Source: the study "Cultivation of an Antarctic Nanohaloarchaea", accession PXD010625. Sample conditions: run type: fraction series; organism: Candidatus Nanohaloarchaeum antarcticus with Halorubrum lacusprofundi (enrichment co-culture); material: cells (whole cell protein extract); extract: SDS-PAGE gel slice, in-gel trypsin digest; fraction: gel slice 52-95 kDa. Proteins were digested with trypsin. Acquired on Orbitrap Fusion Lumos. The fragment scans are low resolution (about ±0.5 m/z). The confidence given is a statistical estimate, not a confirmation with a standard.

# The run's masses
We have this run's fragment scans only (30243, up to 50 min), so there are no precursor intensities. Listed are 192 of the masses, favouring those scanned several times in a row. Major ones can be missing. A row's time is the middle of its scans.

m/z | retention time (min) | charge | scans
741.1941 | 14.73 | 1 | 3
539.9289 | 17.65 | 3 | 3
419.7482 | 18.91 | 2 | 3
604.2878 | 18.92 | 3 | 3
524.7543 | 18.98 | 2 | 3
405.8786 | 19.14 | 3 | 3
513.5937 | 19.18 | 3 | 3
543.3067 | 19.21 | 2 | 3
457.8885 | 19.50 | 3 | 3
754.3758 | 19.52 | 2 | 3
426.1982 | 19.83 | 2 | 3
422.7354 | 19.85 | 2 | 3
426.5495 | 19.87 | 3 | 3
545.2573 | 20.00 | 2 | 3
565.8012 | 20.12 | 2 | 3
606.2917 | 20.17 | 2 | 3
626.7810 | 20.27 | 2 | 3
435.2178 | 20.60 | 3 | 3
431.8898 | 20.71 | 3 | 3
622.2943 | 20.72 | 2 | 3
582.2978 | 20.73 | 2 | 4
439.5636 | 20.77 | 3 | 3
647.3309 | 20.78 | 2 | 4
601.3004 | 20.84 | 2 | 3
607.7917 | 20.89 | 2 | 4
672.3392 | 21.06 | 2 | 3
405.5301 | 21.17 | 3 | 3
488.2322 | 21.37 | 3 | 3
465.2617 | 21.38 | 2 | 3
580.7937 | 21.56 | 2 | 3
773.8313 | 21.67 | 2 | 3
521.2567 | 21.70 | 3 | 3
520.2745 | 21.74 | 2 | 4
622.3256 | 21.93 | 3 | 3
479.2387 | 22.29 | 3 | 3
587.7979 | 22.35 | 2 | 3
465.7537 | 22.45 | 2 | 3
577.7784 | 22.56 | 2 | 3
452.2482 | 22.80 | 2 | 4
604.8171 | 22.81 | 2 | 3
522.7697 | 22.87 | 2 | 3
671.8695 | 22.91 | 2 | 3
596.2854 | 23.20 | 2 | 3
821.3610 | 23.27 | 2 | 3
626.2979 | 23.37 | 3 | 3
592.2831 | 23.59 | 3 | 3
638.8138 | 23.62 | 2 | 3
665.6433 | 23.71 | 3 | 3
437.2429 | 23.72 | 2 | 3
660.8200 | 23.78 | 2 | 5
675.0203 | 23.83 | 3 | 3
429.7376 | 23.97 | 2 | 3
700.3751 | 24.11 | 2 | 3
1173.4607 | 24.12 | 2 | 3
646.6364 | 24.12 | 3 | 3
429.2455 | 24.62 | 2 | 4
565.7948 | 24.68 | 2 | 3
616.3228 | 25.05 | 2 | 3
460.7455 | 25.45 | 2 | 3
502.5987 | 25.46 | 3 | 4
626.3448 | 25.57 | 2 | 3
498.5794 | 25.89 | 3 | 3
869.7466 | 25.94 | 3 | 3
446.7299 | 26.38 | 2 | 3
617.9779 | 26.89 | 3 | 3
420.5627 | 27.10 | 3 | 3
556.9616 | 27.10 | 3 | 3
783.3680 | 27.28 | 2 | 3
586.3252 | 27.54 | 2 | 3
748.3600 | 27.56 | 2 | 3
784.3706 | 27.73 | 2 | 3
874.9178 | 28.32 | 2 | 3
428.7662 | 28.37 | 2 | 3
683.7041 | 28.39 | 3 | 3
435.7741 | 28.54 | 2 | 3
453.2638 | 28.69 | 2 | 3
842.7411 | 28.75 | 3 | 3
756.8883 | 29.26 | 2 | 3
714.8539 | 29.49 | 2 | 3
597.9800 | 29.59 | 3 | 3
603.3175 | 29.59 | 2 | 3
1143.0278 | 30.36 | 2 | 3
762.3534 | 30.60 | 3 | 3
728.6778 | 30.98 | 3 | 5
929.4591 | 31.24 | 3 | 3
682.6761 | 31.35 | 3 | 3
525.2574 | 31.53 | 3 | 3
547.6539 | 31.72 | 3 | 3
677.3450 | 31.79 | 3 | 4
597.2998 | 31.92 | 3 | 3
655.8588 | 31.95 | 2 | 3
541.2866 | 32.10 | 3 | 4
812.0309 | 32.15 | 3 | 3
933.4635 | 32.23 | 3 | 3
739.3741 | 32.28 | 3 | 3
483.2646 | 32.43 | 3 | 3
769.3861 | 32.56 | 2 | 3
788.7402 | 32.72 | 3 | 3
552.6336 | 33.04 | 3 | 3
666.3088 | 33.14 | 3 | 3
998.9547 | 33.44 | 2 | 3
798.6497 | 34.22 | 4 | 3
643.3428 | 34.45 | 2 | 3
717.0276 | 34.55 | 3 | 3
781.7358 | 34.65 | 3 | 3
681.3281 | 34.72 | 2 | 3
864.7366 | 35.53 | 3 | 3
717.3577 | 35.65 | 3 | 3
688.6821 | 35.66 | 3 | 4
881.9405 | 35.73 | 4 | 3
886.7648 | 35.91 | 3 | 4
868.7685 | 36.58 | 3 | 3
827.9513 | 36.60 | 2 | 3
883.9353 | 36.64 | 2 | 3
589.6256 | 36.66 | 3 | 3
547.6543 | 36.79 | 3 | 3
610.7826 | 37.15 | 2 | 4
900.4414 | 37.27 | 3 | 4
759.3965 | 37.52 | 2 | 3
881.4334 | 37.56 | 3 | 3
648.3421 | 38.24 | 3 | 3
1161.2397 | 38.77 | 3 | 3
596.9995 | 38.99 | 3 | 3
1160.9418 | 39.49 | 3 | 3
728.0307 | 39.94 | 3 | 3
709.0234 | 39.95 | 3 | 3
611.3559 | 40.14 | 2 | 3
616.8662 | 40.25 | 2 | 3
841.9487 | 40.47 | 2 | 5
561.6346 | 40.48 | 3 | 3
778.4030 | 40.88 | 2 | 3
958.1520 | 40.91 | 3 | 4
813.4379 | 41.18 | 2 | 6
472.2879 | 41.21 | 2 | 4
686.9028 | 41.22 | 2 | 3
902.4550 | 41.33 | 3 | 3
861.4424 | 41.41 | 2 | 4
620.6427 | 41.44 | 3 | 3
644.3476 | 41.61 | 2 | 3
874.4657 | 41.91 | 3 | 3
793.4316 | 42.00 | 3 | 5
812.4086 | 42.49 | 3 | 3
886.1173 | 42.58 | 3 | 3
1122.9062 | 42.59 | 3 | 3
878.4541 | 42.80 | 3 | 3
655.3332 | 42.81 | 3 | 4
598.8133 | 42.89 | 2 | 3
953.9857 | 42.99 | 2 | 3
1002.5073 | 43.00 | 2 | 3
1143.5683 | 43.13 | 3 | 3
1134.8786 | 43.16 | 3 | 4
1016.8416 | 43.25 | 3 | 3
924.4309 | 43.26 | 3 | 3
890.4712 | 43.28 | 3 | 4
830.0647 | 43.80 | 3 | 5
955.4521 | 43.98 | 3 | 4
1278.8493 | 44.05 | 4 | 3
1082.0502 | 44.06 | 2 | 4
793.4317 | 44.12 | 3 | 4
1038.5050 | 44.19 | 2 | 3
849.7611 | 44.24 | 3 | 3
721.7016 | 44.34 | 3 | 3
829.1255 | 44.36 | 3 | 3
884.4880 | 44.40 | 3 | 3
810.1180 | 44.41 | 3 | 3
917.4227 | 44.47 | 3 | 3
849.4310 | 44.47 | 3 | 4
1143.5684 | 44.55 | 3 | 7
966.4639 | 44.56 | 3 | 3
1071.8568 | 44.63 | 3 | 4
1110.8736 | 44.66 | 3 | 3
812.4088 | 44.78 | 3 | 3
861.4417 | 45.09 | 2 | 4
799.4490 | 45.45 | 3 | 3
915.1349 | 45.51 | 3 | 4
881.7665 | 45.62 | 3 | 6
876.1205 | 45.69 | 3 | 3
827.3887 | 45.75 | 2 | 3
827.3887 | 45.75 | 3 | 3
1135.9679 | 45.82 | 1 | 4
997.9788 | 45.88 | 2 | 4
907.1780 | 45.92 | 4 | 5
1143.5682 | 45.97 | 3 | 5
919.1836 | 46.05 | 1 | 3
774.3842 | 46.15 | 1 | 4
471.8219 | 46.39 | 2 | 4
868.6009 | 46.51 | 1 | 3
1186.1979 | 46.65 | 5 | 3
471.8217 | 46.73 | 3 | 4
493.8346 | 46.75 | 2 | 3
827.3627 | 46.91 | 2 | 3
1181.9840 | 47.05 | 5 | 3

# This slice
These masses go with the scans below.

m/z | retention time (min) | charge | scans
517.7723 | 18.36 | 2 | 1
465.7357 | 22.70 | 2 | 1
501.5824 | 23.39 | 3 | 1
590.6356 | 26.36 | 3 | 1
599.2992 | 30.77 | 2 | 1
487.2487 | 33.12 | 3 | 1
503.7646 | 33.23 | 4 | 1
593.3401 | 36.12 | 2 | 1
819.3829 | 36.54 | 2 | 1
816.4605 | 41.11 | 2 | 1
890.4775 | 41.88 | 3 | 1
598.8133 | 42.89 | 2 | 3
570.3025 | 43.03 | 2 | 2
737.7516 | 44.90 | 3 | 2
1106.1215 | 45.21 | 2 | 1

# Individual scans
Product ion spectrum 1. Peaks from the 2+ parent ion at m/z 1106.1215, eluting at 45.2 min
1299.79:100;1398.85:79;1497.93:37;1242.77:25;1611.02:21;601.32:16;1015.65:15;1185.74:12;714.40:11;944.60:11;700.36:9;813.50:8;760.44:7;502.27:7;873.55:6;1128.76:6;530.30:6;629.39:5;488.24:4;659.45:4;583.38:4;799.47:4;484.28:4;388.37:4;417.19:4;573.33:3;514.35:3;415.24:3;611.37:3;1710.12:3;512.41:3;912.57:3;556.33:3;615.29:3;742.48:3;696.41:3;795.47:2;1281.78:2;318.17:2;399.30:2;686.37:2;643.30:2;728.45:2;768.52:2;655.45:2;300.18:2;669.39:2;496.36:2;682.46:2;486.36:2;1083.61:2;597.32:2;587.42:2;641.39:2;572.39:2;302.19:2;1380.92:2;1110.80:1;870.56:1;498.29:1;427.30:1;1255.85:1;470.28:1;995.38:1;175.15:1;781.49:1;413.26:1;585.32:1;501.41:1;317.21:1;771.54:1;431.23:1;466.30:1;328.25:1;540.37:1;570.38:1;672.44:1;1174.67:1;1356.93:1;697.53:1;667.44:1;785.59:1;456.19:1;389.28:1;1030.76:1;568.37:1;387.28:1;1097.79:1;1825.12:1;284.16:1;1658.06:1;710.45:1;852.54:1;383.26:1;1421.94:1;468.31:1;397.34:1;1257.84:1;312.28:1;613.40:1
Best hit: AIDSDVLVVGGGLAAITSAIAAAR (confidence 0.99)
Identified fragments: 1299.79 is y15, 1398.85 is y16, 1497.93 is y17, 1242.77 is y14, 1611.02 is y18, 601.32 is b6, 1015.65 is y11, 1185.74 is y13, 714.40 is b7, 944.60 is y10, 700.36 is y16++, 813.50 is b8, 760.44 is y8, 502.27 is b5, 873.55 is y9, 1128.76 is y12, 659.45 is y7, 583.38 is b6-H2O, 484.28 is b5-H2O, 388.37 is y4, 573.33 is a6, 1710.12 is y19, 912.57 is b9, 742.48 is y8-H2O, 696.41 is b7-H2O, 795.47 is b8-H2O, 1281.78 is y15-H2O, 686.37 is a7, 697.53 is b7-H2O M+1, 389.28 is y4 M+1

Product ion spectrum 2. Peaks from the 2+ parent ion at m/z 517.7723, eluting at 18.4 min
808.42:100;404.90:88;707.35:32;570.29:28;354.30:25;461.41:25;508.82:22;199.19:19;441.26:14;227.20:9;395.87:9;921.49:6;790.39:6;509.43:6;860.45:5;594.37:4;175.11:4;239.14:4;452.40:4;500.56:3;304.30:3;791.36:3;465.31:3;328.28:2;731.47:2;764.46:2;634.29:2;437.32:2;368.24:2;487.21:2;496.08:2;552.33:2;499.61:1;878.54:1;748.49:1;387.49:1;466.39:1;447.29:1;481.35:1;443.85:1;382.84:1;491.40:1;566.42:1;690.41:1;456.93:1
Best hit: LITHEHER (confidence 0.99)
Identified fragments: 808.42 is y6, 404.90 is y6++, 707.35 is y5, 570.29 is y4, 354.30 is y5++, 461.41 is y7++, 508.82 is precursor-H2O++, 199.19 is a2, 441.26 is y3, 227.20 is b2, 395.87 is y6-H2O++, 921.49 is y7, 790.39 is y6-H2O, 860.45 is b7, 594.37 is b5, 175.11 is y1, 452.40 is y7-H2O++, 304.30 is y2, 465.31 is b4, 328.28 is b3, 731.47 is b6

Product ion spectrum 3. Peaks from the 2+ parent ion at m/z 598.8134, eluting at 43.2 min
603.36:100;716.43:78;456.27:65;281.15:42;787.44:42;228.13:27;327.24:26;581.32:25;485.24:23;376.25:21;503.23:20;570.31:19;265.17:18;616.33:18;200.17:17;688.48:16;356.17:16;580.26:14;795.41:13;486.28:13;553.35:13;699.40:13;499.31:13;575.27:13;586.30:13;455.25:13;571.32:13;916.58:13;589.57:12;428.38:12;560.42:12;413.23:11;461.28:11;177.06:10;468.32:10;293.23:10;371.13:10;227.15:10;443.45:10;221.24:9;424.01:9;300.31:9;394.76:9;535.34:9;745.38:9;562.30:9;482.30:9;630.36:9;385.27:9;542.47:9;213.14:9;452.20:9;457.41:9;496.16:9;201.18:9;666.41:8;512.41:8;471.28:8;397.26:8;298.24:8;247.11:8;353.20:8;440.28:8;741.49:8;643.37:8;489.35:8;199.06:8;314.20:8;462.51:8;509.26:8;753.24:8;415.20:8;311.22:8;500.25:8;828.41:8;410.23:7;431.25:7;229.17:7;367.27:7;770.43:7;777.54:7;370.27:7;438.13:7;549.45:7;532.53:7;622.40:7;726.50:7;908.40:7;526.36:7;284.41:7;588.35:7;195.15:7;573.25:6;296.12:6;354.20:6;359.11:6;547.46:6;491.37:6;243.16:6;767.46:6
Best hit: (cam)-AVVEFLAEYV (confidence 0.75); alternatively none of these (confidence 0.25)
Identified fragments: 603.36 is b5, 716.43 is b6, 456.27 is b4, 281.15 is y2, 787.44 is b7, 228.13 is b2, 327.24 is b3, 200.17 is a2, 916.58 is b8, 457.41 is b4 M+1, 741.49 is y6, 410.23 is y3

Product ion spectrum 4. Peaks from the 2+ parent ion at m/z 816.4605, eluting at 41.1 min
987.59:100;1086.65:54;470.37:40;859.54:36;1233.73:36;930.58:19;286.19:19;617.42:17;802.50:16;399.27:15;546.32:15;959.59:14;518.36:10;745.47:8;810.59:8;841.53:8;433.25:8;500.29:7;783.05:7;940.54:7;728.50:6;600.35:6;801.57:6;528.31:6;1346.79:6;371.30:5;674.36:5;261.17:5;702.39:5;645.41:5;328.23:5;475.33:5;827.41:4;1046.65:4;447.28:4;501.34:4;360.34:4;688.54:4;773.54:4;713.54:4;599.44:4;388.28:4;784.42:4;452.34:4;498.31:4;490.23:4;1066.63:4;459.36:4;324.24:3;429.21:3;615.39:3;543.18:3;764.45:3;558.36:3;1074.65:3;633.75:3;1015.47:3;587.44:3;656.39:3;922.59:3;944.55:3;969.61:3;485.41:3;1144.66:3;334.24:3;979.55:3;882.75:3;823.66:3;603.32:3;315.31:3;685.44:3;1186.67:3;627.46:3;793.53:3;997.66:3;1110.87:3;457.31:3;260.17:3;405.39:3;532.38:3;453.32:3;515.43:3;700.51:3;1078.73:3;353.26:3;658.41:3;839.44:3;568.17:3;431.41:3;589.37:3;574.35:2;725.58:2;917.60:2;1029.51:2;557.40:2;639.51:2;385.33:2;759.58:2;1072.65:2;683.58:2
Best hit: ADVLFVGAGGGAFPLLK (confidence 0.99)
Identified fragments: 987.59 is y11, 1086.65 is y12, 470.37 is y4, 859.54 is y9, 1233.73 is y13, 930.58 is y10, 286.19 is b3, 617.42 is y5 or a6, 802.50 is y8, 399.27 is b4, 546.32 is b5, 518.36 is a5, 745.47 is y7, 728.50 is y7-NH3, 528.31 is b5-H2O, 1346.79 is y14, 371.30 is a4, 702.39 is b7, 645.41 is b6, 688.54 is y6, 773.54 is b8, 599.44 is y5-H2O, 452.34 is y4-H2O, 1015.47 is b12, 944.55 is b11, 1144.66 is b13-H2O, 627.46 is b6-H2O, 260.17 is y2

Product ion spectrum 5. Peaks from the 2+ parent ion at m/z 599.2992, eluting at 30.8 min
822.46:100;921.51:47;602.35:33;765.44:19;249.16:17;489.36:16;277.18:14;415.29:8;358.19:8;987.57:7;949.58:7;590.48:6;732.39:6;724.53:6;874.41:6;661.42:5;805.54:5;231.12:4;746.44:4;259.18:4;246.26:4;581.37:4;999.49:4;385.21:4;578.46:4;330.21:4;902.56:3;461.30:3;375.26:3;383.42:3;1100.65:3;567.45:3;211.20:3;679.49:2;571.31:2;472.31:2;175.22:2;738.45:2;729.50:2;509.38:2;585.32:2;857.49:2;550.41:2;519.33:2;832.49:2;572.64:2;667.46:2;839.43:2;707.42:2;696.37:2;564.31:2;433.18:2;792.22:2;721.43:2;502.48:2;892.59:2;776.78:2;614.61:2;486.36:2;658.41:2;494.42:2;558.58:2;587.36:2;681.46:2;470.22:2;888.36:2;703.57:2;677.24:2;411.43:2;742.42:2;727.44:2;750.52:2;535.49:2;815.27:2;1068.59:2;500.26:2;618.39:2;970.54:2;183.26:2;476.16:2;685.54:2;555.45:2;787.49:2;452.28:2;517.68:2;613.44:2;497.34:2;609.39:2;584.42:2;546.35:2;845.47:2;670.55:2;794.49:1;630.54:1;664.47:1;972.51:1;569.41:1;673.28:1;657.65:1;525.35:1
Best hit: EFVGYLNEAR (confidence 0.99)
Identified fragments: 822.46 is y7, 921.51 is y8, 602.35 is y5, 765.44 is y6, 249.16 is a2, 489.36 is y4, 277.18 is b2, 415.29 is b4-H2O, 590.48 is precursor-H2O++, 259.18 is b2-H2O, 246.26 is y2, 461.30 is y8++, 375.26 is y3, 472.31 is y4-NH3, 175.22 is y1, 585.32 is y5-NH3, 433.18 is b4

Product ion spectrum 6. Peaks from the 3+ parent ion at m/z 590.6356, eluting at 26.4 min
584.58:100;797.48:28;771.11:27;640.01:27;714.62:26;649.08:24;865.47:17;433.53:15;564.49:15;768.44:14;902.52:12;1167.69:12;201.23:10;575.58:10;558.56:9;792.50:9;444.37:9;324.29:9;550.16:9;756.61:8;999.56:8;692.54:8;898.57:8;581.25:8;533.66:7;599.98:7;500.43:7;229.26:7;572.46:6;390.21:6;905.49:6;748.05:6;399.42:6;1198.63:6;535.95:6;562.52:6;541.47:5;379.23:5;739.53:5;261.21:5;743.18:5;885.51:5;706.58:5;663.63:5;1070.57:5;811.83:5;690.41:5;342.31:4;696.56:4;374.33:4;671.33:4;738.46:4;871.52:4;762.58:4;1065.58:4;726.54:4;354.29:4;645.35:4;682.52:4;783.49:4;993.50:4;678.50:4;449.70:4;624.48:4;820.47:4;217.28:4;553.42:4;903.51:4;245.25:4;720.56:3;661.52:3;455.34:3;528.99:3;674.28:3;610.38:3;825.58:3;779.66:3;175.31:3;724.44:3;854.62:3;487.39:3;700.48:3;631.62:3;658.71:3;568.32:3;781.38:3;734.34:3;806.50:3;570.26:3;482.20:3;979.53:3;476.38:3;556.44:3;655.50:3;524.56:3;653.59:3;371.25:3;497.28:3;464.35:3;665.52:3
Best hit: EVLMEPATTPQKPGDR selected as M+1 (confidence 0.99)
Identified fragments: 797.48 is y7, 771.11 is y14++, 640.01 is y12-H2O++, 714.62 is y13++, 649.08 is y12++, 1167.69 is y11, 201.23 is a2, 575.58 is y11-H2O++, 444.37 is y4, 324.29 is b3-H2O, 999.56 is y9, 898.57 is y8, 500.43 is y9++, 229.26 is b2, 572.46 is y5, 1070.57 is y10, 342.31 is b3, 871.52 is b8, 820.47 is y15++, 455.34 is b4-H2O, 700.48 is y6

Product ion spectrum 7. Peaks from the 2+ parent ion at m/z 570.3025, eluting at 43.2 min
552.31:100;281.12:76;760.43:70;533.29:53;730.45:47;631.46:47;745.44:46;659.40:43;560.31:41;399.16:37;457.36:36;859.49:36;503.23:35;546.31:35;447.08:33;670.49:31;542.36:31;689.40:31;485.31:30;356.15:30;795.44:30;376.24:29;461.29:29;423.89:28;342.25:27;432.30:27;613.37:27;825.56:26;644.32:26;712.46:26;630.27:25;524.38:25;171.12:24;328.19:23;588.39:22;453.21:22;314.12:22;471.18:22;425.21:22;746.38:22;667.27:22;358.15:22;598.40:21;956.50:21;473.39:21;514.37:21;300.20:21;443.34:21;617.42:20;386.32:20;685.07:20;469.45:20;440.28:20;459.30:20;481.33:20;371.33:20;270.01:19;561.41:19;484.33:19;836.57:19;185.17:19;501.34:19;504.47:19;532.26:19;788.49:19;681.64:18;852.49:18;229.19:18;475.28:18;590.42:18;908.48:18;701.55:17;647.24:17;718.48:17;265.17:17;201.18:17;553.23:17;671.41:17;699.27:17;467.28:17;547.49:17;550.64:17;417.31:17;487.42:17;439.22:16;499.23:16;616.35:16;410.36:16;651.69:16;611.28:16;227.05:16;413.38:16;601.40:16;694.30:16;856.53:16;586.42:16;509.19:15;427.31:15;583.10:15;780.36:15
Best hit: AVVEFLAEYV (confidence 0.80); alternatively none of these (confidence 0.20)
Identified fragments: 281.12 is y2, 730.45 is b7, 659.40 is b6, 399.16 is b4, 859.49 is b8, 546.31 is b5, 712.46 is b7-H2O, 171.12 is b2, 481.33 is y4, 547.49 is b5 M+1

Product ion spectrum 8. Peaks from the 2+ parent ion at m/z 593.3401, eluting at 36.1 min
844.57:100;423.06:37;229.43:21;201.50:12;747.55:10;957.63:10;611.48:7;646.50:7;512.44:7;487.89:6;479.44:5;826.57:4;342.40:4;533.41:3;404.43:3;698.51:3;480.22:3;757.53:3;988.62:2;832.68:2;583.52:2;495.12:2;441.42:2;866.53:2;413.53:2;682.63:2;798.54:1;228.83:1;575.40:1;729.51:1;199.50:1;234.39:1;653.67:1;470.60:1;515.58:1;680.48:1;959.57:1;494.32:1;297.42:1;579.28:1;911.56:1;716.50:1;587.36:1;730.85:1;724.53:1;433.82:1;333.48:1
Best hit: DLLPTLEAVSK (confidence 0.99)
Identified fragments: 844.57 is y8, 423.06 is y8++, 229.43 is b2, 747.55 is y7, 957.63 is y9, 646.50 is y6, 512.44 is a5, 479.44 is y9++, 826.57 is y8-H2O, 342.40 is b3, 533.41 is y5, 404.43 is y4

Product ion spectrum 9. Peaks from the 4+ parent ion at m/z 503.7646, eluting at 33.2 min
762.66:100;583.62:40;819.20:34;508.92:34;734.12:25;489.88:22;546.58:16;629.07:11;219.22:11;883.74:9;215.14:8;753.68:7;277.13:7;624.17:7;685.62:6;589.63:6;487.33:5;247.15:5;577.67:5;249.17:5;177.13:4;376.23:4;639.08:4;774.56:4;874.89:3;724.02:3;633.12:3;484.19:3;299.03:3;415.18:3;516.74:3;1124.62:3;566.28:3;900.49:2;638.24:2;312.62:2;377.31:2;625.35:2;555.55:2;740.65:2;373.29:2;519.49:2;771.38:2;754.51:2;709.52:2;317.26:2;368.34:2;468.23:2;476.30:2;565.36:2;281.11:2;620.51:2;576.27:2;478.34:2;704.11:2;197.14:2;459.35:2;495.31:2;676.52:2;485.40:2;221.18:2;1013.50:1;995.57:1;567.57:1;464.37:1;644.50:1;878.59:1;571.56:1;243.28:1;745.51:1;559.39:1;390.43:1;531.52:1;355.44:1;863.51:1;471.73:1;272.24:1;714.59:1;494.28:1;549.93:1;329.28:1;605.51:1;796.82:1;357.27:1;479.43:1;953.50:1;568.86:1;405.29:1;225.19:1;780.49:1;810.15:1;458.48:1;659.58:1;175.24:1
Best hit: VFEIGPIFRAEEHNTPR (confidence 0.99)
Identified fragments: 762.66 is y13++, 583.62 is y15-H2O+++, 819.20 is y14++, 508.92 is y13+++, 734.12 is y12++, 489.88 is y12+++, 629.07 is y10++, 219.22 is a2, 883.74 is y15++, 624.17 is y5, 685.62 is y11++, 487.33 is y4, 247.15 is b2, 376.23 is b3, 555.55 is y9++

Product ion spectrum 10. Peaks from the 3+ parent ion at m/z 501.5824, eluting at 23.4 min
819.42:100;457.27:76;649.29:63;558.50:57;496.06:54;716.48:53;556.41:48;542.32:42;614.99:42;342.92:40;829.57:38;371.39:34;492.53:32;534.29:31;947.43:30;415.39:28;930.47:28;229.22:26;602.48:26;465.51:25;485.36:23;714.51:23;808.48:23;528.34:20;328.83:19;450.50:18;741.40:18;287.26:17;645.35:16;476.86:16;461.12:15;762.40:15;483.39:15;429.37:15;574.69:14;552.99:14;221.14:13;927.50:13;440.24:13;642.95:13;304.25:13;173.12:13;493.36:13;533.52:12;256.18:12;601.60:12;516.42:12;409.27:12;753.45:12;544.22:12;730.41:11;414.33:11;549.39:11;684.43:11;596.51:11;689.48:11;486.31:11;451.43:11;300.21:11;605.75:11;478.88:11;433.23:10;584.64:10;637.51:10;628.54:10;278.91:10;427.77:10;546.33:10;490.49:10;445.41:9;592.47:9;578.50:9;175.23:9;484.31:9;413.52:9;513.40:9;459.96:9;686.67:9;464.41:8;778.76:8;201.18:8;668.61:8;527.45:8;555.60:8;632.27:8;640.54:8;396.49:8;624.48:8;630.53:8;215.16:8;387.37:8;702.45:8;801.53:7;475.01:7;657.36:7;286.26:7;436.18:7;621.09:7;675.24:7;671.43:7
Best hit: RYHVQGLDTEER (confidence 0.99)
Identified fragments: 819.42 is y7, 457.27 is b3, 649.29 is y5, 556.41 is b4, 342.92 is b5++, 371.39 is b6++, 534.29 is y4, 947.43 is y8, 485.36 is b8++, 528.34 is a4, 741.40 is b6, 762.40 is y6, 440.24 is b3-NH3, 304.25 is y2, 684.43 is b5, 433.23 is y3, 278.91 is b4++, 427.77 is b7++, 592.47 is y10++, 175.23 is y1, 632.27 is y5-NH3, 286.26 is y2-H2O

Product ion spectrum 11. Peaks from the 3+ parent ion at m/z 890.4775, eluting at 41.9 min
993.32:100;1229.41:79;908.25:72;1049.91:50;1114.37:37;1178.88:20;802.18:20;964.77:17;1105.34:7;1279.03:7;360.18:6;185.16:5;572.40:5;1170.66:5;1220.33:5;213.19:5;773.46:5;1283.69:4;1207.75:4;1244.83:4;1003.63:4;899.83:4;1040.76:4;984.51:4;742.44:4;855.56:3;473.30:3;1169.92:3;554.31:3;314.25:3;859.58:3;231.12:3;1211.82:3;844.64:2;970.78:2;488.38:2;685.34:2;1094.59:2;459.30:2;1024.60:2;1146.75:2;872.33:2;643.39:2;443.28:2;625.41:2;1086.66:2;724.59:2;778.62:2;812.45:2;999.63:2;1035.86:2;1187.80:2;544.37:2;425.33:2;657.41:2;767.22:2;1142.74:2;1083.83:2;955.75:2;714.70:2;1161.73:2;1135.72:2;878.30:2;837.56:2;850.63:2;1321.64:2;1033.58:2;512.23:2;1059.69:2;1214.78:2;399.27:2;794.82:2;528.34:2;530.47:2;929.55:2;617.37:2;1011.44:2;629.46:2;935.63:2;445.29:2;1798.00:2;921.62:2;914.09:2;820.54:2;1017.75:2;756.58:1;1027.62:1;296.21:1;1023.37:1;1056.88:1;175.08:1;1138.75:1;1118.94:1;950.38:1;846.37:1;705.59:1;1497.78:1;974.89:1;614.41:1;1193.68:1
Best hit: IVTEEIGLPDAMRGALTEGVETLVR (confidence 0.99)
Identified fragments: 993.32 is y19++, 1229.41 is y23++, 908.25 is y17++, 1049.91 is y20++, 1114.37 is y21++, 1178.88 is y22++, 802.18 is y15++, 964.77 is y18++, 572.40 is b5, 1170.66 is y11-NH3, 1220.33 is y23-H2O++, 213.19 is b2, 773.46 is y7, 1244.83 is y12, 1003.63 is y9, 1040.76 is y20-H2O++, 742.44 is b7, 855.56 is b8, 554.31 is b5-H2O, 314.25 is b3, 859.58 is y16++, 488.38 is y4, 685.34 is b6, 443.28 is b4

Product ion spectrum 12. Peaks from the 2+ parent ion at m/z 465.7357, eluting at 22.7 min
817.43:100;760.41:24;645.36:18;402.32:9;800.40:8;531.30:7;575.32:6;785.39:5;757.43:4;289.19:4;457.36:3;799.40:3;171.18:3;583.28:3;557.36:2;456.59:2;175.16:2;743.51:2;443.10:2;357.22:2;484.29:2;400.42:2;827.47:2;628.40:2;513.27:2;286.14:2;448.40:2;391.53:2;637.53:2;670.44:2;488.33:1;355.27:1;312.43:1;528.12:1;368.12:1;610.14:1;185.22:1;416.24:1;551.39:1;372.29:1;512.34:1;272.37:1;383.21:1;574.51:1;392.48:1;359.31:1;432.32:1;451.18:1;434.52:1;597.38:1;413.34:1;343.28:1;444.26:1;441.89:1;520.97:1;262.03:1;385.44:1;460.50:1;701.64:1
Best hit: IGDNELNR (confidence 0.99)
Identified fragments: 817.43 is y7, 760.41 is y6, 645.36 is y5, 402.32 is y3, 800.40 is y7-NH3, 531.30 is y4, 289.19 is y2, 799.40 is y7-H2O, 171.18 is b2, 175.16 is y1, 743.51 is y6-NH3

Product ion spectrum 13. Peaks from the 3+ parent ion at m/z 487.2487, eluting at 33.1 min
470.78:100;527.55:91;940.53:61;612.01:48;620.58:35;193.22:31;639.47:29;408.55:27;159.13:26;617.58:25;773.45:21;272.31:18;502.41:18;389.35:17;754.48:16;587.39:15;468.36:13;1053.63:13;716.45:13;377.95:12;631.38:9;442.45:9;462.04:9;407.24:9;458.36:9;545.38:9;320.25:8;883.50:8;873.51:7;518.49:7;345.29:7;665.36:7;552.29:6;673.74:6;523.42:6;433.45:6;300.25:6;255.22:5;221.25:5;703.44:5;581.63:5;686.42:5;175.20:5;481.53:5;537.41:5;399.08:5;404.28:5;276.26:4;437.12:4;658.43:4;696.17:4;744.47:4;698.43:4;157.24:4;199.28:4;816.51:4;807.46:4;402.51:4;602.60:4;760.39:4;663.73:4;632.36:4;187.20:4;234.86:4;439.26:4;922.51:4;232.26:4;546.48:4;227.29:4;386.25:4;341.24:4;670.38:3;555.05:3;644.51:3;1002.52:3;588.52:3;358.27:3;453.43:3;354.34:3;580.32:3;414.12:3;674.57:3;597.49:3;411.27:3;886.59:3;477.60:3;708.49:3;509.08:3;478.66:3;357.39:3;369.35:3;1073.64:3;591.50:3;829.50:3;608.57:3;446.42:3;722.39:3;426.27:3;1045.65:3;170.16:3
Best hit: GYWLGEDHLLTR (confidence 0.99)
Identified fragments: 470.78 is y8++, 527.55 is y9++, 940.53 is y8, 620.58 is y10++, 193.22 is a2, 639.47 is y5, 159.13 is immonium W, 502.41 is y4, 389.35 is y3, 754.48 is y6, 468.36 is y11+++, 1053.63 is y9, 377.95 is y6++, 442.45 is y7++, 462.04 is y8-H2O++, 407.24 is b3, 320.25 is y5++, 883.50 is y7, 221.25 is b2, 175.20 is y1, 276.26 is y2

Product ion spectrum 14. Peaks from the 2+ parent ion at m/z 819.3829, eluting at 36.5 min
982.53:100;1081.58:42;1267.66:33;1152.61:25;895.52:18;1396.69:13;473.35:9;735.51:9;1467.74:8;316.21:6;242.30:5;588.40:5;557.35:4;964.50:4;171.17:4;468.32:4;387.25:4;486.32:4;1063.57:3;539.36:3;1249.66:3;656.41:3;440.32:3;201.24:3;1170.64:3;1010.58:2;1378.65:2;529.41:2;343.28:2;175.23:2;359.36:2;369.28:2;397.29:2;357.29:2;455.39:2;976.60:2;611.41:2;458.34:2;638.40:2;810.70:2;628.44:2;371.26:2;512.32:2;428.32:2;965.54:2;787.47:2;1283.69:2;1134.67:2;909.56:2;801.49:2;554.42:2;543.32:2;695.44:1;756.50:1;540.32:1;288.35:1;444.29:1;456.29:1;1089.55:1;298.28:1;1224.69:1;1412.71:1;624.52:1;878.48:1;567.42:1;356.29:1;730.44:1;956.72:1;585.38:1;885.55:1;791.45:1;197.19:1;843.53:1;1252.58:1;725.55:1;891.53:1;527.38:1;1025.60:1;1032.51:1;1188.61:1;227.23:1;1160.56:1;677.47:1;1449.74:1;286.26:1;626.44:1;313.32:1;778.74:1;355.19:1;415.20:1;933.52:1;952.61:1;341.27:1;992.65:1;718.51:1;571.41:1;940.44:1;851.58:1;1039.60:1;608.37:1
Best hit: GLAEDAVSC(cam)FDNAIR (confidence 0.99)
Identified fragments: 982.53 is y8, 1081.58 is y9, 1267.66 is y11, 1152.61 is y10, 895.52 is y7, 1396.69 is y12, 473.35 is y4, 735.51 is y6, 1467.74 is y13, 242.30 is b3, 588.40 is y5, 557.35 is b6, 964.50 is y8-H2O, 171.17 is b2, 468.32 is b5-H2O, 486.32 is b5, 1063.57 is y9-H2O, 539.36 is b6-H2O, 1249.66 is y11-H2O, 656.41 is b7, 1378.65 is y12-H2O, 529.41 is a6, 343.28 is a4, 175.23 is y1, 359.36 is y3, 455.39 is y4-H2O

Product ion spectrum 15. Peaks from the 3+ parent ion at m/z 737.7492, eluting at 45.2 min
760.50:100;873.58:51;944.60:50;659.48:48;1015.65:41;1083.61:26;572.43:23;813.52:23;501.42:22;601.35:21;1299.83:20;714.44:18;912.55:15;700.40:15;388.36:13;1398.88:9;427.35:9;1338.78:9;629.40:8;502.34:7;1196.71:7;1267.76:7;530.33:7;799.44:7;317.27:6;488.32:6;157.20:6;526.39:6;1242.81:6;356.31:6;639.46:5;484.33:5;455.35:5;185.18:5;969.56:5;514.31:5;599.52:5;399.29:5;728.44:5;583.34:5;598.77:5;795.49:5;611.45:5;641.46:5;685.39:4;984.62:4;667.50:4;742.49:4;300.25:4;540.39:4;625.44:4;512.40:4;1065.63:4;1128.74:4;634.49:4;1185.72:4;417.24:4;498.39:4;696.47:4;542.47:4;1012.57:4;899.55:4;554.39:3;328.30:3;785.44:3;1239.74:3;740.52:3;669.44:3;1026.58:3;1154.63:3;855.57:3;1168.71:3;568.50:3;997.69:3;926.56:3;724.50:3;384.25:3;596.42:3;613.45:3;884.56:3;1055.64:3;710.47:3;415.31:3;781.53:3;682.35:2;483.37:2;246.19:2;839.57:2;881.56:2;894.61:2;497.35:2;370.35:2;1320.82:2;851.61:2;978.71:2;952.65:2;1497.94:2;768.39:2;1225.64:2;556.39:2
Same neutral mass as scan 1, at another charge and at about the same time. Shared peaks include scan 1's y11, y12, y13, y14, y15, y16, y16++ and y17.
Best hit: AIDSDVLVVGGGLAAITSAIAAAR (confidence 0.99)
Identified fragments: 760.50 is y8, 873.58 is y9, 944.60 is y10, 659.48 is y7, 1015.65 is y11, 1083.61 is b12, 572.43 is y6, 813.52 is b8, 501.42 is y5, 601.35 is b6, 1299.83 is y15, 714.44 is b7, 912.55 is b9, 700.40 is y16++, 388.36 is y4, 1398.88 is y16, 1338.78 is b15, 1196.71 is b13, 1267.76 is b14, 317.27 is y3, 1242.81 is y14, 185.18 is b2, 969.56 is b10, 583.34 is b6-H2O, 795.49 is b8-H2O, 742.49 is y8-H2O, 1065.63 is b12-H2O, 1128.74 is y12, 634.49 is b14++, 1185.72 is y13, 696.47 is b7-H2O, 554.39 is y6-H2O, 1026.58 is b11, 997.69 is y11-H2O, 926.56 is y10-H2O, 483.37 is y5-H2O, 246.19 is y2, 1320.82 is b15-H2O, 1497.94 is y17

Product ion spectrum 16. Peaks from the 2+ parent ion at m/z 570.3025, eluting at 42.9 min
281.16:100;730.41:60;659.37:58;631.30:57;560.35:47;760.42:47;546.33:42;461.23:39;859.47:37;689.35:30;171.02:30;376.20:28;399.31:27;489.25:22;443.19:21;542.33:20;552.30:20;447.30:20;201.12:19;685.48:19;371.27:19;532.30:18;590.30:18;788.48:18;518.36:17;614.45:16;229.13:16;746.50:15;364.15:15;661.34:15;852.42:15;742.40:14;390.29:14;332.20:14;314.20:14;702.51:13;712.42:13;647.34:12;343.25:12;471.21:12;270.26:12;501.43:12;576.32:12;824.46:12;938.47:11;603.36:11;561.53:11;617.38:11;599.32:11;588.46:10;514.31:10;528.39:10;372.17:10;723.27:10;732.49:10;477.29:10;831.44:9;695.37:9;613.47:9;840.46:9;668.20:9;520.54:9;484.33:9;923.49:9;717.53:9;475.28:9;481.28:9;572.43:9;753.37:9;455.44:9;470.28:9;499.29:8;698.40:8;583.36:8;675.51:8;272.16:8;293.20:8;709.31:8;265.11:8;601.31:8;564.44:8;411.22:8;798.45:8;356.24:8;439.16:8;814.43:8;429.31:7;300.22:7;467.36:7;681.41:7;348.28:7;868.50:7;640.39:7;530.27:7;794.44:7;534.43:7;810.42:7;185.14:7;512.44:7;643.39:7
Best hit: AVVEFLAEYV (confidence 0.85); alternatively none of these (confidence 0.15)
Identified fragments: 281.16 is y2, 730.41 is b7, 659.37 is b6, 546.33 is b5, 859.47 is b8, 171.02 is b2, 399.31 is b4, 371.27 is a4, 852.42 is y7-H2O, 712.42 is b7-H2O, 270.26 is b3, 576.32 is y5-H2O, 481.28 is y4

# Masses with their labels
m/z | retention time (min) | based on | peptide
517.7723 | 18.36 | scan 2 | LITHEHER
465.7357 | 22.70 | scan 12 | IGDNELNR
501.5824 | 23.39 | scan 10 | RYHVQGLDTEER
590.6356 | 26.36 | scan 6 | EVLMEPATTPQKPGDR selected as M+1
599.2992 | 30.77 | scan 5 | EFVGYLNEAR
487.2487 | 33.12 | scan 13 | GYWLGEDHLLTR
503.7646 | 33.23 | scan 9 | VFEIGPIFRAEEHNTPR
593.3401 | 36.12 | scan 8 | DLLPTLEAVSK
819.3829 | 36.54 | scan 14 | GLAEDAVSC(cam)FDNAIR
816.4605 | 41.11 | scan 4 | ADVLFVGAGGGAFPLLK
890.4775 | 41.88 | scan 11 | IVTEEIGLPDAMRGALTEGVETLVR
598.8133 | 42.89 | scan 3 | (cam)-AVVEFLAEYV (uncertain)
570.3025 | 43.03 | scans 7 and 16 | AVVEFLAEYV
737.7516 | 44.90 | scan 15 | AIDSDVLVVGGGLAAITSAIAAAR
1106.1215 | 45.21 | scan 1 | AIDSDVLVVGGGLAAITSAIAAAR